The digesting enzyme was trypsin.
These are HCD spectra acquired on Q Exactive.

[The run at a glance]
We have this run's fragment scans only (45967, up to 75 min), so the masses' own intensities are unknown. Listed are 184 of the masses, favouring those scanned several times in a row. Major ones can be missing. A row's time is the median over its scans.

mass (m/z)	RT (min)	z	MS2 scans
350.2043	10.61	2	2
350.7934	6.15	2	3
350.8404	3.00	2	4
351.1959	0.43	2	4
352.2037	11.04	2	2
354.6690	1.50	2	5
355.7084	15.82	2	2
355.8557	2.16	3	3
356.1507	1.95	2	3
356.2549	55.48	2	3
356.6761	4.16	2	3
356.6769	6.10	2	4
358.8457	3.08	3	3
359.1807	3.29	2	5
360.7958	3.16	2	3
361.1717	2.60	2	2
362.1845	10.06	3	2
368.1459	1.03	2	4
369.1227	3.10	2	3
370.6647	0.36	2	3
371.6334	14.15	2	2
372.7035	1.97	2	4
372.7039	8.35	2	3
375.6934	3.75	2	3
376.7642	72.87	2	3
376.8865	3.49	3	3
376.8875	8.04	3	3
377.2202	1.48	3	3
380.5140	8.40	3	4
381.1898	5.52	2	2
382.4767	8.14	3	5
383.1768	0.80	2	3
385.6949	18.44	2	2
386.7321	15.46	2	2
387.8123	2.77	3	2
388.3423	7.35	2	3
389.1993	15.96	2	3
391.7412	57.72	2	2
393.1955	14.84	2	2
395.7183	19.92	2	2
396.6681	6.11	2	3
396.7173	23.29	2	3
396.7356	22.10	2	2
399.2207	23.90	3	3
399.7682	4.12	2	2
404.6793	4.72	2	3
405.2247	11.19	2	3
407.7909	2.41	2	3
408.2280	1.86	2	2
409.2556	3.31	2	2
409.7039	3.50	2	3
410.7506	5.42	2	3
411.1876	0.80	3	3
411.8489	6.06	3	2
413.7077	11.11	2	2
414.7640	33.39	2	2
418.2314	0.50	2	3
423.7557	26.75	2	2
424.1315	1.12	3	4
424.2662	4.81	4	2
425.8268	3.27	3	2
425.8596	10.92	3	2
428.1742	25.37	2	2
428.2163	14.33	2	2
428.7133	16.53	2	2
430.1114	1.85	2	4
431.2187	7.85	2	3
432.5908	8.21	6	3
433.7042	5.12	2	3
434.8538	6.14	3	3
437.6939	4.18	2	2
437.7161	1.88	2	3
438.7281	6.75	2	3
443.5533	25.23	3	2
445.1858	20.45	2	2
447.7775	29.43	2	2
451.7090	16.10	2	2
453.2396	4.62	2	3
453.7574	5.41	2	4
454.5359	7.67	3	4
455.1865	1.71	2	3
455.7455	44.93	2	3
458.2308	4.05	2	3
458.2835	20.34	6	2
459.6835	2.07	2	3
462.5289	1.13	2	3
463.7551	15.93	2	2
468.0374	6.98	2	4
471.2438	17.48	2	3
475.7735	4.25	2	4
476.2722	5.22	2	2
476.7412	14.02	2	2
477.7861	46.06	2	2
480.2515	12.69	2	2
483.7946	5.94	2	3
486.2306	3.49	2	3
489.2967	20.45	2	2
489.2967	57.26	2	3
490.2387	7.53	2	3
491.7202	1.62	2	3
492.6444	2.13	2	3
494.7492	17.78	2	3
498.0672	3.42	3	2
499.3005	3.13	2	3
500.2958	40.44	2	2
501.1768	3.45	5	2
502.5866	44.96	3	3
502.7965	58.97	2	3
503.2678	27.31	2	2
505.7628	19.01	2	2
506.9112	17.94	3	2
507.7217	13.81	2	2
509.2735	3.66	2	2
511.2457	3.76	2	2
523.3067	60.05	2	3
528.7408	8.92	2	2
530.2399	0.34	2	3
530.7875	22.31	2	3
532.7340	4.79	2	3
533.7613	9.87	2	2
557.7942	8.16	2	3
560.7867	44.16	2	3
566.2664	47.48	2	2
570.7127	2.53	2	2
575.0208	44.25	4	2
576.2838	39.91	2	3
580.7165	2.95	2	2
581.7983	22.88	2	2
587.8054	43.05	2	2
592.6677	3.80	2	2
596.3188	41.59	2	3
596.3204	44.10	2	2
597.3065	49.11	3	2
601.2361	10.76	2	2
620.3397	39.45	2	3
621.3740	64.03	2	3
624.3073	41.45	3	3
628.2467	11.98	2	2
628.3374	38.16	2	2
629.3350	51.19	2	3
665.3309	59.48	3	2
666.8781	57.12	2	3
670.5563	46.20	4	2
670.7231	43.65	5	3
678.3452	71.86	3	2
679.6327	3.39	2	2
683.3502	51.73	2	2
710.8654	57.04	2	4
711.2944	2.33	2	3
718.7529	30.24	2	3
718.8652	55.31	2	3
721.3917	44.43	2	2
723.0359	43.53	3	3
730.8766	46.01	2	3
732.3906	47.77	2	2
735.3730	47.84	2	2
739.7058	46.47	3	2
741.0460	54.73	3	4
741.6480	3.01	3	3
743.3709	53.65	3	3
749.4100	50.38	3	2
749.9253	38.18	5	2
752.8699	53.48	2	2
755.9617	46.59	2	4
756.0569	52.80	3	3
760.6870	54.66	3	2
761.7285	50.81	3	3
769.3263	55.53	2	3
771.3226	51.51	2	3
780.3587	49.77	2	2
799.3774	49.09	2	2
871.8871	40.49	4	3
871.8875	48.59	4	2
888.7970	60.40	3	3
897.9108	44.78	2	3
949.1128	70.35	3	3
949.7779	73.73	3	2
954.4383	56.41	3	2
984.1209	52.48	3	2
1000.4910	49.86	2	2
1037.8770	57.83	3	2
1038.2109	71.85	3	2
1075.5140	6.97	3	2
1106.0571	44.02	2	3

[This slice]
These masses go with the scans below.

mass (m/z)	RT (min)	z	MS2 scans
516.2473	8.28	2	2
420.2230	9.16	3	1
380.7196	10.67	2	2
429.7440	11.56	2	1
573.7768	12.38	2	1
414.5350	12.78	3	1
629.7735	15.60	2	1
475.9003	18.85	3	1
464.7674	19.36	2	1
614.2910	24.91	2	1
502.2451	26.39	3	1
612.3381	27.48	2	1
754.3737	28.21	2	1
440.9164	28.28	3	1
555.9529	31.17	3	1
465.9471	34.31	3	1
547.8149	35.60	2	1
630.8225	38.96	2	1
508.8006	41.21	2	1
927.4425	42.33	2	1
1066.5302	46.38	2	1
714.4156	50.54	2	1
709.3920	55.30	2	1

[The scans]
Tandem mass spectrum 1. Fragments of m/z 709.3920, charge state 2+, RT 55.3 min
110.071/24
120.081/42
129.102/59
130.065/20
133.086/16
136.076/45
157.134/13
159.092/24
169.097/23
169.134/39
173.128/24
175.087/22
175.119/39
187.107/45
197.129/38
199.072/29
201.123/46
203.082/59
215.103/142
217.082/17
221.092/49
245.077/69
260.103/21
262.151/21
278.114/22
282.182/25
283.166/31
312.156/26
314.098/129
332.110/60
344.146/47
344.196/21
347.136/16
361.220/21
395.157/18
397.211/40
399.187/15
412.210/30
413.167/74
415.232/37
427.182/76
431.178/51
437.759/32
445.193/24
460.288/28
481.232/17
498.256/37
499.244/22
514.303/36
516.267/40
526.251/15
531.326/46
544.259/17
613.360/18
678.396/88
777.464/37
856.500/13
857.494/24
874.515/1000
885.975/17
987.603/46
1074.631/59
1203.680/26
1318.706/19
Proposed sequence: VDESLPVFAVVSR
Match probability: 99%
Fragment matches:
| m/z | ion |
|---|---|
| 175.119 | y1 |
| 262.151 | y2 |
| 361.220 | y3 |
| 460.288 | y4 |
| 531.326 | y5 |
| 678.396 | y6 |
| 777.464 | y7 |
| 874.515 | y8 |
| 437.759 | y8++ |
| 987.603 | y9 |
| 1074.631 | y10 |
| 1203.680 | y11 |
| 1318.706 | y12 |
| 215.103 | b2 |
| 344.146 | b3 |
| 431.178 | b4 |
| 544.259 | b5 |
| 344.196 | y3-NH3 |
| 514.303 | y5-NH3 |
| 856.500 | y8-H2O |
| 857.494 | y8-NH3 |
| 413.167 | b4-H2O |
| 526.251 | b5-H2O |
| 187.107 | a2 |
| 516.267 | a5 |
| 169.134 | int. PV-CO |
| 173.128 | int. SL-CO |
| 197.129 | int. PV |
| 199.072 | int. ES-H2O |
| 201.123 | int. SL |
| 217.082 | int. ES |
| 245.077 | int. DE |
| 314.098 | int. DES-H2O |
| 332.110 | int. DES |
| 415.232 | int. PVFA |
| 445.193 | int. DESL |
| 120.081 | imm. F |

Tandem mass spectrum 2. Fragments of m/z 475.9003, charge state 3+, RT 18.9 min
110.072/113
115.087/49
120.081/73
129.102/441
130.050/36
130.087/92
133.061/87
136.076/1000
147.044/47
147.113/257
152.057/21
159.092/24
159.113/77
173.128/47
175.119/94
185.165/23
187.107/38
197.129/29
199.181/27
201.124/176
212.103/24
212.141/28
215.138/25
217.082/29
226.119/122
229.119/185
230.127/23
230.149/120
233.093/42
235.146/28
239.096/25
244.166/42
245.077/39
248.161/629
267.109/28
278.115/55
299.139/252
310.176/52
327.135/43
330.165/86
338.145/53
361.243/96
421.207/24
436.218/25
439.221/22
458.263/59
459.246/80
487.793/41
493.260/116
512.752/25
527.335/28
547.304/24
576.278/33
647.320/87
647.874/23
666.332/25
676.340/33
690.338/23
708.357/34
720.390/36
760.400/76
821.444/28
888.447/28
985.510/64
Proposed sequence: YYNPQIAHEYK
Match probability: 99%
Fragment matches:
| m/z | ion |
|---|---|
| 147.113 | y1 |
| 310.176 | y2 |
| 439.221 | y3 |
| 576.278 | y4 |
| 647.320 | y5 |
| 760.400 | y6 |
| 985.510 | y8 |
| 493.260 | y8++ |
| 327.135 | b2 |
| 129.102 | y1-H2O |
| 130.087 | y1-NH3 |
| 421.207 | y3-H2O |
| 436.218 | y7-NH3++ |
| 299.139 | a2 |
| 338.145 | int. AHE |
| 676.340 | int. PQIAHE |
| 110.072 | imm. H |
| 136.076 | imm. Y |

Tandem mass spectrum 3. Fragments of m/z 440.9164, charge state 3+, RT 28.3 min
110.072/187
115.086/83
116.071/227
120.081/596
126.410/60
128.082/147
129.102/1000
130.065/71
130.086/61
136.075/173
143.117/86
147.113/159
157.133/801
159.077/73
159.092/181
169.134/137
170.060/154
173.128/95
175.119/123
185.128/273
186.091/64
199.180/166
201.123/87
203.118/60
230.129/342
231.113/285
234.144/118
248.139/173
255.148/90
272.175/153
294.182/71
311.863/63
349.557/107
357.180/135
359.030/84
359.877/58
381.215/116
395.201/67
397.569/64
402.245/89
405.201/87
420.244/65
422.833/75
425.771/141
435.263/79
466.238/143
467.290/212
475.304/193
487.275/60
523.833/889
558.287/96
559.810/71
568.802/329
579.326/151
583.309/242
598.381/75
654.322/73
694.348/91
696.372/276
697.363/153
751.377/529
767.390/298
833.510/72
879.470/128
Proposed sequence: no peptide assigned

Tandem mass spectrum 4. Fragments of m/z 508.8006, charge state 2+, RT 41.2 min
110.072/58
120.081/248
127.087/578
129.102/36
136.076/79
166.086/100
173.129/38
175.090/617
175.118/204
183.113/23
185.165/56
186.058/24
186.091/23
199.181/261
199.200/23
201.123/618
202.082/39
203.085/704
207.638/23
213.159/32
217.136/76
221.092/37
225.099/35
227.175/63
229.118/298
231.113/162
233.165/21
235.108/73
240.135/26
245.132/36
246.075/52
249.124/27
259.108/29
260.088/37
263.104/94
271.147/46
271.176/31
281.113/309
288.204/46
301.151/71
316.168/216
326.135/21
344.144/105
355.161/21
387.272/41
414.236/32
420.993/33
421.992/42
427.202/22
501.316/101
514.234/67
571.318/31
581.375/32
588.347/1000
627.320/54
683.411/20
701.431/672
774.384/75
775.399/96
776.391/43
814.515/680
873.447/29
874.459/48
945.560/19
Proposed sequence: AMLISNVIR
Match probability: 99%
Fragment matches:
| m/z | ion |
|---|---|
| 175.118 | y1 |
| 288.204 | y2 |
| 387.272 | y3 |
| 501.316 | y4 |
| 588.347 | y5 |
| 701.431 | y6 |
| 814.515 | y7 |
| 945.560 | y8 |
| 203.085 | b2 |
| 316.168 | b3 |
| 271.176 | y2-NH3 |
| 571.318 | y5-NH3 |
| 175.090 | a2 |
| 173.129 | int. IS-CO |
| 183.113 | int. IS-H2O |
| 185.165 | int. VI-CO |
| 199.181 | int. LI-CO |
| 201.123 | int. IS |
| 202.082 | int. SN |
| 213.159 | int. VI |
| 217.136 | int. ML-CO |
| 227.175 | int. LI |
| 245.132 | int. ML |
| 301.151 | int. SNV |
| 414.236 | int. ISNV |

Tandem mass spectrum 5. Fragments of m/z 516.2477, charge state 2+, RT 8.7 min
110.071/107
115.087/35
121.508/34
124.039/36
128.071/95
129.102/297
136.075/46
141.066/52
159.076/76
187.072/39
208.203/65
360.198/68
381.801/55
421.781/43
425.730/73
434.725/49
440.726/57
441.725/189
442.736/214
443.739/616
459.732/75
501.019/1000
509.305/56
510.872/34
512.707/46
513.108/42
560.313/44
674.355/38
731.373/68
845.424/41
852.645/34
Proposed sequence: DANGNTVQGR
Match probability: 90%
Fragment matches:
| m/z | ion |
|---|---|
| 360.198 | y3 |
| 560.313 | y5 |
| 674.355 | y6 |
| 731.373 | y7 |
| 845.424 | y8 |
| 187.072 | b2 |
| 159.076 | a2 |

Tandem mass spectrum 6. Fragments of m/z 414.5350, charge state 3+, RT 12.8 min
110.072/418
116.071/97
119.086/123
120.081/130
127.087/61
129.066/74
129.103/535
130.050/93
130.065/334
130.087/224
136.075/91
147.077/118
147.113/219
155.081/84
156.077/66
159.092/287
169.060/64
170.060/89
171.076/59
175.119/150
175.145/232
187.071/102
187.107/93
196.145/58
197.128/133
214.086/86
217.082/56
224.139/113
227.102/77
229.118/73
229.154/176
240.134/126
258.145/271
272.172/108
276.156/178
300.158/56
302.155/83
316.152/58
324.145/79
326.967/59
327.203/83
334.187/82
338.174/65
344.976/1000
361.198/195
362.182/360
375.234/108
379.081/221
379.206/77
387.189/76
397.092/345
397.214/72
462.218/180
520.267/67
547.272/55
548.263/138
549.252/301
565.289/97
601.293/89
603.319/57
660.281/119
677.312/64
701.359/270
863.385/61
Proposed sequence: QIHWQSGEEK
Match probability: 99%
Fragment matches:
| m/z | ion |
|---|---|
| 147.113 | y1 |
| 276.156 | y2 |
| 462.218 | y4 |
| 549.252 | y5 |
| 677.312 | y6 |
| 863.385 | y7 |
| 379.206 | b3 |
| 565.289 | b4 |
| 129.103 | y1-H2O |
| 130.087 | y1-NH3 |
| 258.145 | y2-H2O |
| 387.189 | y3-H2O |
| 660.281 | y6-NH3 |
| 224.139 | b2-H2O |
| 361.198 | b3-H2O |
| 362.182 | b3-NH3 |
| 547.272 | b4-H2O |
| 548.263 | b4-NH3 |
| 338.174 | b5-H2O++ |
| 110.072 | imm. H |
| 159.092 | imm. W |

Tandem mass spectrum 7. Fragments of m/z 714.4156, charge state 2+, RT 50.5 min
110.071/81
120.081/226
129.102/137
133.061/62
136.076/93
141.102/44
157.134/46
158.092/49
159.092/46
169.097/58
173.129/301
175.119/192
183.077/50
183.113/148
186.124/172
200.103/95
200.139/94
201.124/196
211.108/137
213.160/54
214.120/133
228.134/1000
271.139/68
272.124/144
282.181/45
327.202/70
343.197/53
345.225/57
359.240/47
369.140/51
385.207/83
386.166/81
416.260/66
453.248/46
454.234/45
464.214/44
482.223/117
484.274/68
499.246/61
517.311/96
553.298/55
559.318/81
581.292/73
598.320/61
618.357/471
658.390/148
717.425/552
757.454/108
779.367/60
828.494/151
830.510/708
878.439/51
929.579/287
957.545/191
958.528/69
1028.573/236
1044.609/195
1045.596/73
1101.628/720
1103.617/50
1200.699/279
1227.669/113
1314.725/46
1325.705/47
Proposed sequence: INVGDVLVTTAAVR
Match probability: 99%
Fragment matches:
| m/z | ion |
|---|---|
| 175.119 | y1 |
| 345.225 | y3 |
| 416.260 | y4 |
| 517.311 | y5 |
| 618.357 | y6 |
| 717.425 | y7 |
| 830.510 | y8 |
| 929.579 | y9 |
| 1044.609 | y10 |
| 1101.628 | y11 |
| 1200.699 | y12 |
| 228.134 | b2 |
| 327.202 | b3 |
| 499.246 | b5 |
| 598.320 | b6 |
| 158.092 | y1-NH3 |
| 211.108 | b2-NH3 |
| 482.223 | b5-NH3 |
| 581.292 | b6-NH3 |
| 200.139 | a2 |
| 173.129 | int. VT-CO |
| 183.113 | int. VT-H2O |
| 186.124 | int. NV-CO |
| 201.124 | int. VT |
| 213.160 | int. VL |
| 214.120 | int. NV |
| 271.139 | int. NVG |
| 272.124 | int. VGD |
| 343.197 | int. TAAV |
| 385.207 | int. GDVL |
| 386.166 | int. NVGD |

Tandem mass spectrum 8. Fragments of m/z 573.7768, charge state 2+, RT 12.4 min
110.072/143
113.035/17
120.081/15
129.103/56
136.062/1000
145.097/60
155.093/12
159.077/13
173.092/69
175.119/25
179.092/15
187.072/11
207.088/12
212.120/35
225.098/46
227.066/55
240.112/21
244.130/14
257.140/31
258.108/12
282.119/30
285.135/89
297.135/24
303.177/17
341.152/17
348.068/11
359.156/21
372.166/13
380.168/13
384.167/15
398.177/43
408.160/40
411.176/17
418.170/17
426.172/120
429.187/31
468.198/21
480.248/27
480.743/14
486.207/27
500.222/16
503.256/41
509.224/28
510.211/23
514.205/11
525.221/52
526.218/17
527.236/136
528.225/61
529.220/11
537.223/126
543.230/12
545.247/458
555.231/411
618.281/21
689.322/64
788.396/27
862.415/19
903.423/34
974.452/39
Proposed sequence: TAADVADAEQR
Match probability: 90%
Fragment matches:
| m/z | ion |
|---|---|
| 175.119 | y1 |
| 303.177 | y2 |
| 503.256 | y4 |
| 618.281 | y5 |
| 689.322 | y6 |
| 788.396 | y7 |
| 903.423 | y8 |
| 974.452 | y9 |
| 173.092 | b2 |
| 244.130 | b3 |
| 359.156 | b4 |
| 145.097 | a2 |

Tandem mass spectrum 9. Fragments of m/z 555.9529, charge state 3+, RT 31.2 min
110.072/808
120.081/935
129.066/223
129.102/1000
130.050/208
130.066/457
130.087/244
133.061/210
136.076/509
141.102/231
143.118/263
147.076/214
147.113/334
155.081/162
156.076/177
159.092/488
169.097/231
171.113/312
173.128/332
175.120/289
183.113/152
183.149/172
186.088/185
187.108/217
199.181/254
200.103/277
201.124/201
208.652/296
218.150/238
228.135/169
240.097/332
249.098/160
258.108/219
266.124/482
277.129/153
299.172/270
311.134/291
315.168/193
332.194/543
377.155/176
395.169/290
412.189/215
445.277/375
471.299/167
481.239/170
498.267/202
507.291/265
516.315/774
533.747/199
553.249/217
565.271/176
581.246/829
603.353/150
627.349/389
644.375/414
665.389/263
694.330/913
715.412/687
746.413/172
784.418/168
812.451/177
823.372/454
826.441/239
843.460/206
Proposed sequence: HQEWLEQAQALNAK
Match probability: 99%
Fragment matches:
| m/z | ion |
|---|---|
| 147.113 | y1 |
| 218.150 | y2 |
| 332.194 | y3 |
| 445.277 | y4 |
| 516.315 | y5 |
| 644.375 | y6 |
| 715.412 | y7 |
| 843.460 | y8 |
| 266.124 | b2 |
| 395.169 | b3 |
| 581.246 | b4 |
| 694.330 | b5 |
| 823.372 | b6 |
| 412.189 | b6++ |
| 129.102 | y1-H2O |
| 130.087 | y1-NH3 |
| 201.124 | y2-NH3 |
| 315.168 | y3-NH3 |
| 627.349 | y6-NH3 |
| 826.441 | y8-NH3 |
| 249.098 | b2-NH3 |
| 377.155 | b3-H2O |
| 553.249 | a4 |
| 186.088 | int. NA |
| 200.103 | int. QA |
| 228.135 | int. LN |
| 240.097 | int. QE-H2O |
| 258.108 | int. QE |
| 299.172 | int. ALN |
| 110.072 | imm. H |
| 159.092 | imm. W |

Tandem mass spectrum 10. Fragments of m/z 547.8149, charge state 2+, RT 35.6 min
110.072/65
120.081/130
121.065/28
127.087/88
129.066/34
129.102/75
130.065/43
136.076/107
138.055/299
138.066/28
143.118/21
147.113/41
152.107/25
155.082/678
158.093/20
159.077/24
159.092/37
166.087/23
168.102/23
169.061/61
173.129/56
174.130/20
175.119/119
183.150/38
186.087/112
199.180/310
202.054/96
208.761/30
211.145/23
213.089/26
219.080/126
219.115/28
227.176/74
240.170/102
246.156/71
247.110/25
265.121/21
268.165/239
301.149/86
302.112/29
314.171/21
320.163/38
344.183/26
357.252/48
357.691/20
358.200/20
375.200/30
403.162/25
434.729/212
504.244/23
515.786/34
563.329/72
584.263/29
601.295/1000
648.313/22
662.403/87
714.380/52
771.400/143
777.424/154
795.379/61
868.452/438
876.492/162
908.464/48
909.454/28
Proposed sequence: LIPGIPEEAR
Match probability: 99%
Fragment matches:
| m/z | ion |
|---|---|
| 175.119 | y1 |
| 246.156 | y2 |
| 375.200 | y3 |
| 504.244 | y4 |
| 601.295 | y5 |
| 301.149 | y5++ |
| 714.380 | y6 |
| 357.691 | y6++ |
| 771.400 | y7 |
| 868.452 | y8 |
| 434.729 | y8++ |
| 227.176 | b2 |
| 158.093 | y1-NH3 |
| 584.263 | y5-NH3 |
| 199.180 | a2 |
| 127.087 | int. PG-CO |
| 155.082 | int. PG |
| 183.150 | int. IP-CO |
| 211.145 | int. IP |
| 268.165 | int. IPG |
Probable second peptide in the scan: AM(+15.99)VDVFLQR/2 at m/z 547.79, with b2 219.080, y4 563.329, y5 662.403, y6 777.424, y7 876.492

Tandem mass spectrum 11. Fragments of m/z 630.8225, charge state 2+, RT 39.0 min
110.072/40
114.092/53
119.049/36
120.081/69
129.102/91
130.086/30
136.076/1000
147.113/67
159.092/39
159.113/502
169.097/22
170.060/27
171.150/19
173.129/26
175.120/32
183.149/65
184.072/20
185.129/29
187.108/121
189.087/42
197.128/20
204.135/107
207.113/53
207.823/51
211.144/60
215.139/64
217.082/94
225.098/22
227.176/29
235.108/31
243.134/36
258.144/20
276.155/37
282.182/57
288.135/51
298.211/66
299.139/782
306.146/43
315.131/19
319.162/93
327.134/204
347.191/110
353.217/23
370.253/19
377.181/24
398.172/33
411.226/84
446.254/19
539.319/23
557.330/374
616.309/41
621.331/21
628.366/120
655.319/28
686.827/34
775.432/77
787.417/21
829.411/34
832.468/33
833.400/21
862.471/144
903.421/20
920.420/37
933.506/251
Proposed sequence: YYASFAPLAEK isolated at M+1
Match probability: 99%
Fragment matches:
| m/z | ion |
|---|---|
| 147.113 | y1 |
| 276.155 | y2 |
| 347.191 | y3 |
| 557.330 | y5 |
| 628.366 | y6 |
| 775.432 | y7 |
| 862.471 | y8 |
| 933.506 | y9 |
| 327.134 | b2 |
| 398.172 | b3 |
| 129.102 | y1-H2O |
| 130.086 | y1-NH3 |
| 258.144 | y2-H2O |
| 539.319 | y5-H2O |
| 299.139 | a2 |
| 169.097 | int. AP |
| 183.149 | int. PL-CO |
| 185.129 | int. LA |
| 207.113 | int. YA-CO |
| 211.144 | int. PL |
| 235.108 | int. YA |
| 282.182 | int. APL |
| 288.135 | int. ASF-H2O |
| 306.146 | int. ASF |
| 353.217 | int. APLA |
| 377.181 | int. ASFA |
| 411.226 | int. PLAE |
| 120.081 | imm. F |
| 136.076 | imm. Y |

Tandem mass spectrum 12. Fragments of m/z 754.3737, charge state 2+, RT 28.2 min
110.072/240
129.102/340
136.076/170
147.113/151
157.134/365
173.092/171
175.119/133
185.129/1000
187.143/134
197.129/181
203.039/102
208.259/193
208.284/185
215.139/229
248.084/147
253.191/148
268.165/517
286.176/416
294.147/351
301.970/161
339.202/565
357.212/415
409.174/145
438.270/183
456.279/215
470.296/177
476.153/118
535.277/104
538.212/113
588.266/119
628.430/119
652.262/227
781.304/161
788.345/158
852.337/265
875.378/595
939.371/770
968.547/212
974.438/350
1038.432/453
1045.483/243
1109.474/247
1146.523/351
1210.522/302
Proposed sequence: LAITAVSAENEDM(+15.99)K
Match probability: 99%
Fragment matches:
| m/z | ion |
|---|---|
| 147.113 | y1 |
| 294.147 | y2 |
| 409.174 | y3 |
| 538.212 | y4 |
| 652.262 | y5 |
| 781.304 | y6 |
| 852.337 | y7 |
| 939.371 | y8 |
| 1038.432 | y9 |
| 1109.474 | y10 |
| 1210.522 | y11 |
| 185.129 | b2 |
| 470.296 | b5 |
| 129.102 | y1-H2O |
| 788.345 | y7-CH4SO |
| 974.438 | y9-CH4SO |
| 1045.483 | y10-CH4SO |
| 1146.523 | y11-CH4SO |
| 157.134 | a2 |
| 268.165 | int. AIT-H2O |
| 286.176 | int. AIT |
| 357.212 | int. AITA |

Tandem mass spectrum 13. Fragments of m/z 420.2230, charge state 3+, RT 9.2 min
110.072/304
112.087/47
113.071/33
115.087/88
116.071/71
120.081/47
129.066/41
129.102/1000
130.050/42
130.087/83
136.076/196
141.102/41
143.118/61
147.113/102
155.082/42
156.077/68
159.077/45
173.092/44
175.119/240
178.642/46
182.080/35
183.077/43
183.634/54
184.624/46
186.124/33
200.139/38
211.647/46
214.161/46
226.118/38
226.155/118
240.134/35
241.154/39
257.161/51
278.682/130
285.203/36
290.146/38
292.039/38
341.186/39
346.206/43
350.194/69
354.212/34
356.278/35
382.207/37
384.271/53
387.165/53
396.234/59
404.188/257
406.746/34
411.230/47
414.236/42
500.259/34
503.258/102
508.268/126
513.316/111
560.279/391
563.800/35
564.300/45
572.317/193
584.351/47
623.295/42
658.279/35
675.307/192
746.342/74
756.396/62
Proposed sequence: RKVEADGVNDR
Match probability: 99%
Fragment matches:
| m/z | ion |
|---|---|
| 175.119 | y1 |
| 290.146 | y2 |
| 404.188 | y3 |
| 503.258 | y4 |
| 560.279 | y5 |
| 675.307 | y6 |
| 746.342 | y7 |
| 285.203 | b2 |
| 384.271 | b3 |
| 513.316 | b4 |
| 257.161 | b4++ |
| 584.351 | b5 |
| 350.194 | b6++ |
| 756.396 | b7 |
| 387.165 | y3-NH3 |
| 658.279 | y6-NH3 |
| 183.634 | b3-H2O++ |
| 341.186 | b6-H2O++ |
| 356.278 | a3 |
| 112.087 | imm. R-NH3 |

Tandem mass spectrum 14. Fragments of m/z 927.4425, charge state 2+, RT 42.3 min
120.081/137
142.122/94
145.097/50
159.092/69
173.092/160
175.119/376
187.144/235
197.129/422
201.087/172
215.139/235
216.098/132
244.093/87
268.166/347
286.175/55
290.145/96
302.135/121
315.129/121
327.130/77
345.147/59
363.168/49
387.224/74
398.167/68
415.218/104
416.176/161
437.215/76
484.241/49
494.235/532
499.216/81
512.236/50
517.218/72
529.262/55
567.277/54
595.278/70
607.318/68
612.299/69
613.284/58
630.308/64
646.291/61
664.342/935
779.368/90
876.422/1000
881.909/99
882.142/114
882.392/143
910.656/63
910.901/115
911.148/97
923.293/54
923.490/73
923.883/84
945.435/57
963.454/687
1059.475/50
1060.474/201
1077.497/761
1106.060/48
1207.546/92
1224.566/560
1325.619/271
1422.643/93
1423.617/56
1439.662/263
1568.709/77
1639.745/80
Proposed sequence: ITAENTFNSPDGLGFDR
Match probability: 99%
Fragment matches:
| m/z | ion |
|---|---|
| 175.119 | y1 |
| 290.145 | y2 |
| 437.215 | y3 |
| 494.235 | y4 |
| 607.318 | y5 |
| 664.342 | y6 |
| 779.368 | y7 |
| 876.422 | y8 |
| 963.454 | y9 |
| 1077.497 | y10 |
| 1224.566 | y11 |
| 1325.619 | y12 |
| 1439.662 | y13 |
| 1568.709 | y14 |
| 1639.745 | y15 |
| 215.139 | b2 |
| 286.175 | b3 |
| 415.218 | b4 |
| 529.262 | b5 |
| 630.308 | b6 |
| 945.435 | y9-H2O |
| 1059.475 | y10-H2O |
| 1060.474 | y10-NH3 |
| 1207.546 | y11-NH3 |
| 1422.643 | y13-NH3 |
| 197.129 | b2-H2O |
| 268.166 | b3-H2O |
| 512.236 | b5-NH3 |
| 612.299 | b6-H2O |
| 613.284 | b6-NH3 |
| 187.144 | a2 |
| 387.224 | a4 |
| 145.097 | int. TA-CO |
| 173.092 | int. TA |
| 201.087 | int. AE |
| 216.098 | int. NT |
| 244.093 | int. EN |
| 302.135 | int. TAE |
| 315.129 | int. AEN |
| 363.168 | int. NTF |
| 416.176 | int. TAEN |
| 120.081 | imm. F |

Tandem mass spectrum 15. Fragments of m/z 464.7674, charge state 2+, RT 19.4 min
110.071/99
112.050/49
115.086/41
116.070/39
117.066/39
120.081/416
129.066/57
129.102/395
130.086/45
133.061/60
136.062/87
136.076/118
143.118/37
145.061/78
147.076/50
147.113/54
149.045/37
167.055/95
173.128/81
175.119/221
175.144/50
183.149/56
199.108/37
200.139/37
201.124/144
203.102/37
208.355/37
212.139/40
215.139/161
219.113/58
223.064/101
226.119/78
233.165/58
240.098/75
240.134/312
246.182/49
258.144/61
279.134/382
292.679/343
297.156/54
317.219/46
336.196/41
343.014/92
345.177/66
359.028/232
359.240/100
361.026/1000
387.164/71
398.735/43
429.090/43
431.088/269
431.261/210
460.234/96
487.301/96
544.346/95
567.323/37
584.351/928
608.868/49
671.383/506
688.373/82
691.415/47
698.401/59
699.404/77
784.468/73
Proposed sequence: GSLSPQAIR
Match probability: 99%
Fragment matches:
| m/z | ion |
|---|---|
| 175.119 | y1 |
| 359.240 | y3 |
| 487.301 | y4 |
| 584.351 | y5 |
| 292.679 | y5++ |
| 671.383 | y6 |
| 336.196 | y6++ |
| 784.468 | y7 |
| 145.061 | b2 |
| 258.144 | b3 |
| 345.177 | b4 |
| 567.323 | y5-NH3 |
| 240.134 | b3-H2O |
| 117.066 | a2 |
| 297.156 | int. PQA |

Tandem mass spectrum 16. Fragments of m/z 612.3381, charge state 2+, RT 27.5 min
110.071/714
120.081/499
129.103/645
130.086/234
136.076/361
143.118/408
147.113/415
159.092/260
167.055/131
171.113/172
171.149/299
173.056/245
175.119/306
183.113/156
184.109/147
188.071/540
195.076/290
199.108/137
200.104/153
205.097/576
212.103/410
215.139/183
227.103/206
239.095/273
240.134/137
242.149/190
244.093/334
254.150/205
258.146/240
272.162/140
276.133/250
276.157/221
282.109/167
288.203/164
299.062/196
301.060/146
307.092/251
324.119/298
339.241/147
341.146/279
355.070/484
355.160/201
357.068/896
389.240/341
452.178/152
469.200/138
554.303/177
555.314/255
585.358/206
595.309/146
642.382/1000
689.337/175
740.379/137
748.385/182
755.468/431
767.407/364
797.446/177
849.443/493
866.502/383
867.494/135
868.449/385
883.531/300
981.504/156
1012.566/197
Proposed sequence: NPEQLGPVIEK
Match probability: 99%
Fragment matches:
| m/z | ion |
|---|---|
| 147.113 | y1 |
| 276.157 | y2 |
| 389.240 | y3 |
| 585.358 | y5 |
| 642.382 | y6 |
| 755.468 | y7 |
| 883.531 | y8 |
| 1012.566 | y9 |
| 555.314 | y10++ |
| 212.103 | b2 |
| 341.146 | b3 |
| 469.200 | b4 |
| 129.103 | y1-H2O |
| 130.086 | y1-NH3 |
| 258.146 | y2-H2O |
| 866.502 | y8-NH3 |
| 195.076 | b2-NH3 |
| 324.119 | b3-NH3 |
| 452.178 | b4-NH3 |
| 184.109 | a2 |
| 254.150 | int. GPV |
| 355.160 | int. PEQ |

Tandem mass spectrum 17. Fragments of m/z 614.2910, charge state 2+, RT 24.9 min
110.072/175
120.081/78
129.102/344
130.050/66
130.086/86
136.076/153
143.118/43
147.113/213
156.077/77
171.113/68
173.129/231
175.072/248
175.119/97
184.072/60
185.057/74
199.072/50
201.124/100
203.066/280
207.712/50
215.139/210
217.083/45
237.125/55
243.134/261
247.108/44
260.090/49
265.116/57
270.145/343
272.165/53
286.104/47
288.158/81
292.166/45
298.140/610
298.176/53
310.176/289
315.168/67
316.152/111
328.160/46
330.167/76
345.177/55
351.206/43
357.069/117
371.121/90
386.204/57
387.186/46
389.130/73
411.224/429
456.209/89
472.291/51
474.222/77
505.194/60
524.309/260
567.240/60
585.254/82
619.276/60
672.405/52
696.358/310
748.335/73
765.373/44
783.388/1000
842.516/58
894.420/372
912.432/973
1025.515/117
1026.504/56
Proposed sequence: DSIESGDITYK
Match probability: 99%
Fragment matches:
| m/z | ion |
|---|---|
| 147.113 | y1 |
| 310.176 | y2 |
| 411.224 | y3 |
| 524.309 | y4 |
| 696.358 | y6 |
| 783.388 | y7 |
| 912.432 | y8 |
| 1025.515 | y9 |
| 203.066 | b2 |
| 316.152 | b3 |
| 129.102 | y1-H2O |
| 130.086 | y1-NH3 |
| 292.166 | y2-H2O |
| 765.373 | y7-H2O |
| 894.420 | y8-H2O |
| 185.057 | b2-H2O |
| 298.140 | b3-H2O |
| 175.072 | a2 |
| 288.158 | a3 |
| 173.129 | int. SI-CO |
| 199.072 | int. ES-H2O |
| 201.124 | int. SI |
| 215.139 | int. IT |
| 217.083 | int. ES |
| 237.125 | int. TY-CO |
| 243.134 | int. IE |
| 247.108 | int. TY-H2O |
| 260.090 | int. SGD |
| 265.116 | int. TY |
| 330.167 | int. SIE |
| 387.186 | int. IESG |
| 389.130 | int. ESGD |
| 136.076 | imm. Y |

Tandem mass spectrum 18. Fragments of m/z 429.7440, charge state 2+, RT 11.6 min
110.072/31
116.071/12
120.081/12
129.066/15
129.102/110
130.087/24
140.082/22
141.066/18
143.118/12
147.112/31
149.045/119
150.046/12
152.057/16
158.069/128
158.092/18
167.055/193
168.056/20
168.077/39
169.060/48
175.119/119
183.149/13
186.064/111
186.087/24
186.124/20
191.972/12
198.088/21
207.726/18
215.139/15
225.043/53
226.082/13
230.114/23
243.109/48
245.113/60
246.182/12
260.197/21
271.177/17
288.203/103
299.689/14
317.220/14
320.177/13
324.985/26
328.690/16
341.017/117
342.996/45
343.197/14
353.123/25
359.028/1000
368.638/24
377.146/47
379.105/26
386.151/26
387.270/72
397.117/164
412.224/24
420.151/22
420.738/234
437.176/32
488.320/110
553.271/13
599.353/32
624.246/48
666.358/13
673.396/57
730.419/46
Proposed sequence: QGGQTVLR
Match probability: 99%
Fragment matches:
| m/z | ion |
|---|---|
| 175.119 | y1 |
| 288.203 | y2 |
| 387.270 | y3 |
| 488.320 | y4 |
| 673.396 | y6 |
| 730.419 | y7 |
| 186.087 | b2 |
| 243.109 | b3 |
| 271.177 | y2-NH3 |
| 599.353 | y5-NH3 |
| 299.689 | y5-H2O++ |
| 328.690 | y6-NH3++ |
| 168.077 | b2-H2O |
| 169.060 | b2-NH3 |
| 226.082 | b3-NH3 |
| 553.271 | b6-H2O |
| 666.358 | b7-H2O |
| 158.092 | a2 |
| 420.738 | precursor-H2O++ |

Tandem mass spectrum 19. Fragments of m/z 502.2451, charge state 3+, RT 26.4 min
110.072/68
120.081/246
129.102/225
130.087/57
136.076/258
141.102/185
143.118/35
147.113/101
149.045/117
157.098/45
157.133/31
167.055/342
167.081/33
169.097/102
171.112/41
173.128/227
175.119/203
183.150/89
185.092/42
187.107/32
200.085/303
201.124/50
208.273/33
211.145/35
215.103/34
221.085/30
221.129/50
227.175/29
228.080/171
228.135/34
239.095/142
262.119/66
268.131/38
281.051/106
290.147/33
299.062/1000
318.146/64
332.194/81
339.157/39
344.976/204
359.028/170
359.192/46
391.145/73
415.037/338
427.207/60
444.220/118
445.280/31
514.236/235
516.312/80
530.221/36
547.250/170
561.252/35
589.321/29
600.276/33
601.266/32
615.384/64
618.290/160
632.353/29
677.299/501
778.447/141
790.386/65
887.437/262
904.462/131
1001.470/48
Proposed sequence: APSTFNPLYSHDR
Match probability: 99%
Fragment matches:
| m/z | ion |
|---|---|
| 175.119 | y1 |
| 290.147 | y2 |
| 427.207 | y3 |
| 514.236 | y4 |
| 677.299 | y5 |
| 339.157 | y5++ |
| 790.386 | y6 |
| 887.437 | y7 |
| 444.220 | y7++ |
| 1001.470 | y8 |
| 169.097 | b2 |
| 618.290 | b6 |
| 600.276 | b6-H2O |
| 601.266 | b6-NH3 |
| 141.102 | a2 |
| 228.135 | a3 |
| 547.250 | int. PSTFN |
| 110.072 | imm. H |
| 120.081 | imm. F |
| 136.076 | imm. Y |

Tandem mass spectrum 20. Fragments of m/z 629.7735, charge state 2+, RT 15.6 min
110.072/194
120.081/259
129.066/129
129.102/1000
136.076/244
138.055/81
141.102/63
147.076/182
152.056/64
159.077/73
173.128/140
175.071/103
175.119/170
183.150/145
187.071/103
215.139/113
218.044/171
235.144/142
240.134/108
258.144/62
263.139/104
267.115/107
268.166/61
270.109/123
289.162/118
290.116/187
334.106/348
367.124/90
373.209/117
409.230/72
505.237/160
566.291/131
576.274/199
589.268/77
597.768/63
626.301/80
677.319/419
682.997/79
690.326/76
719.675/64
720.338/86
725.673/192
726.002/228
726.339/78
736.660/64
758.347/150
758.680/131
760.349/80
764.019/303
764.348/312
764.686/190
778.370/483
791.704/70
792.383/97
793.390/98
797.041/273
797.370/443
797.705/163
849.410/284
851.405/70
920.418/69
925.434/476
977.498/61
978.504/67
Proposed sequence: DAM(+15.99)FTTASENR
Match probability: 99%
Fragment matches:
| m/z | ion |
|---|---|
| 175.119 | y1 |
| 289.162 | y2 |
| 505.237 | y4 |
| 576.274 | y5 |
| 677.319 | y6 |
| 778.370 | y7 |
| 925.434 | y8 |
| 187.071 | b2 |
| 334.106 | b3 |
| 270.109 | b3-CH4SO |
| 159.077 | a2 |
| 120.081 | imm. F |

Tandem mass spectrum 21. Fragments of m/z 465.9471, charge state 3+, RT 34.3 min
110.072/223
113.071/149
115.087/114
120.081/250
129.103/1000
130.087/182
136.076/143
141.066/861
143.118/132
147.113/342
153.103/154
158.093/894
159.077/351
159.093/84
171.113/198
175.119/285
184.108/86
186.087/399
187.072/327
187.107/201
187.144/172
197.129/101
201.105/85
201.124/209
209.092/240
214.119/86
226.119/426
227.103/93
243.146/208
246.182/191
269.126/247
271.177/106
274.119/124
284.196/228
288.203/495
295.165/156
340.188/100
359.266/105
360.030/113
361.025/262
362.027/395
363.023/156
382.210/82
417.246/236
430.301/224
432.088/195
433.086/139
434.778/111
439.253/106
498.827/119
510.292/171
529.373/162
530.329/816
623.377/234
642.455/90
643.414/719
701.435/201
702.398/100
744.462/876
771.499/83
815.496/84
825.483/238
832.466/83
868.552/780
Proposed sequence: ADVNKPEIVALVK
Match probability: 99%
Fragment matches:
| m/z | ion |
|---|---|
| 147.113 | y1 |
| 246.182 | y2 |
| 359.266 | y3 |
| 430.301 | y4 |
| 529.373 | y5 |
| 642.455 | y6 |
| 771.499 | y7 |
| 868.552 | y8 |
| 434.778 | y8++ |
| 498.827 | y9++ |
| 187.072 | b2 |
| 129.103 | y1-H2O |
| 130.087 | y1-NH3 |
| 159.077 | a2 |

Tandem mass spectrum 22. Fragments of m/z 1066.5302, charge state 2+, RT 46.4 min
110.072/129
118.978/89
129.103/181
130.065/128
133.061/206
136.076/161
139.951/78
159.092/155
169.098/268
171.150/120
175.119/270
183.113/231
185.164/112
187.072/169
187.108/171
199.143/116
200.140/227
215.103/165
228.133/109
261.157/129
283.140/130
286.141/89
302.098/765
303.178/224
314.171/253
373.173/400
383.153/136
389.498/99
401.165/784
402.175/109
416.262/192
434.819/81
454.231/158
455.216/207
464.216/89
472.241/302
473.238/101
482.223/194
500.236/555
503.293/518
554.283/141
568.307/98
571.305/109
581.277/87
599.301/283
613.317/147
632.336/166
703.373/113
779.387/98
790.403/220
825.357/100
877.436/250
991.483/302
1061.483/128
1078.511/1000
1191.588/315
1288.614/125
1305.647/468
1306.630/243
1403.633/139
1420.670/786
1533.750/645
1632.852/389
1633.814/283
Proposed sequence: GEDVVVLDNLSNSSAESLQR
Match probability: 99%
Fragment matches:
| m/z | ion |
|---|---|
| 175.119 | y1 |
| 303.178 | y2 |
| 416.262 | y3 |
| 503.293 | y4 |
| 632.336 | y5 |
| 703.373 | y6 |
| 790.403 | y7 |
| 877.436 | y8 |
| 991.483 | y9 |
| 1078.511 | y10 |
| 1191.588 | y11 |
| 1305.647 | y12 |
| 1420.670 | y13 |
| 1533.750 | y14 |
| 187.072 | b2 |
| 302.098 | b3 |
| 401.165 | b4 |
| 500.236 | b5 |
| 599.301 | b6 |
| 1061.483 | y10-NH3 |
| 1288.614 | y12-NH3 |
| 1403.633 | y13-NH3 |
| 383.153 | b4-H2O |
| 482.223 | b5-H2O |
| 373.173 | a4 |
| 472.241 | a5 |
| 571.305 | a6 |
| 171.150 | int. VV-CO |
| 187.108 | int. DV-CO |
| 199.143 | int. VV |
| 200.140 | int. NL-CO |
| 215.103 | int. DV |
| 228.133 | int. NL |
| 314.171 | int. DVV |

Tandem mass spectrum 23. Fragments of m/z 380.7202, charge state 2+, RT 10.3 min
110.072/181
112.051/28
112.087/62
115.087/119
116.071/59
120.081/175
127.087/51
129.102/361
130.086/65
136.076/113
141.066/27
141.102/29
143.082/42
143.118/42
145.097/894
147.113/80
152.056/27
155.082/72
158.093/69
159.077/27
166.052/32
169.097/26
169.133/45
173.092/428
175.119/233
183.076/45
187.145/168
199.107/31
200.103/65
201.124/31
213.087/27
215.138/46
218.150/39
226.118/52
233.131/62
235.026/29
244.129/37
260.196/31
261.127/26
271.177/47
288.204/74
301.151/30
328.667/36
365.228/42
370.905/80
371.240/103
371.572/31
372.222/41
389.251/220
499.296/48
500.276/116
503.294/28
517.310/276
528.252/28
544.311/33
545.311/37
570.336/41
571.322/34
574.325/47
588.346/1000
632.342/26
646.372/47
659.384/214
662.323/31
Proposed sequence: TAAQTLR
Match probability: 99%
Fragment matches:
| m/z | ion |
|---|---|
| 175.119 | y1 |
| 288.204 | y2 |
| 389.251 | y3 |
| 517.310 | y4 |
| 588.346 | y5 |
| 659.384 | y6 |
| 173.092 | b2 |
| 244.129 | b3 |
| 158.093 | y1-NH3 |
| 271.177 | y2-NH3 |
| 371.240 | y3-H2O |
| 372.222 | y3-NH3 |
| 499.296 | y4-H2O |
| 570.336 | y5-H2O |
| 571.322 | y5-NH3 |
| 155.082 | b2-H2O |
| 226.118 | b3-H2O |
| 145.097 | a2 |
| 115.087 | int. AA-CO |
| 143.082 | int. AA |
| 187.145 | int. TL-CO |
| 200.103 | int. AQ |
| 215.138 | int. TL |
| 301.151 | int. AQT |
| 112.087 | imm. R-NH3 |

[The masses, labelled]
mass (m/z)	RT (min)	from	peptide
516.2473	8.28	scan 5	DANGNTVQGR
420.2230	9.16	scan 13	RKVEADGVNDR
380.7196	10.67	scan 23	TAAQTLR
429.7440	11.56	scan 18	QGGQTVLR
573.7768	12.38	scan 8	TAADVADAEQR
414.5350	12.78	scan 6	QIHWQSGEEK
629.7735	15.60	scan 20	DAM(+15.99)FTTASENR
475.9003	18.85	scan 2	YYNPQIAHEYK
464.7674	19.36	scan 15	GSLSPQAIR
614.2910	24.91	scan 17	DSIESGDITYK
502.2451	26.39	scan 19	APSTFNPLYSHDR
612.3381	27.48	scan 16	NPEQLGPVIEK
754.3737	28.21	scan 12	LAITAVSAENEDM(+15.99)K
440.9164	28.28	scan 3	no label
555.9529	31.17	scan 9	HQEWLEQAQALNAK
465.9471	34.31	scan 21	ADVNKPEIVALVK
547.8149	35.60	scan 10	LIPGIPEEAR
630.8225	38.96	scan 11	YYASFAPLAEK isolated at M+1
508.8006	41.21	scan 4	AMLISNVIR
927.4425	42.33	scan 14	ITAENTFNSPDGLGFDR
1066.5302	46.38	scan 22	GEDVVVLDNLSNSSAESLQR
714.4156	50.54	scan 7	INVGDVLVTTAAVR
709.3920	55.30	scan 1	VDESLPVFAVVSR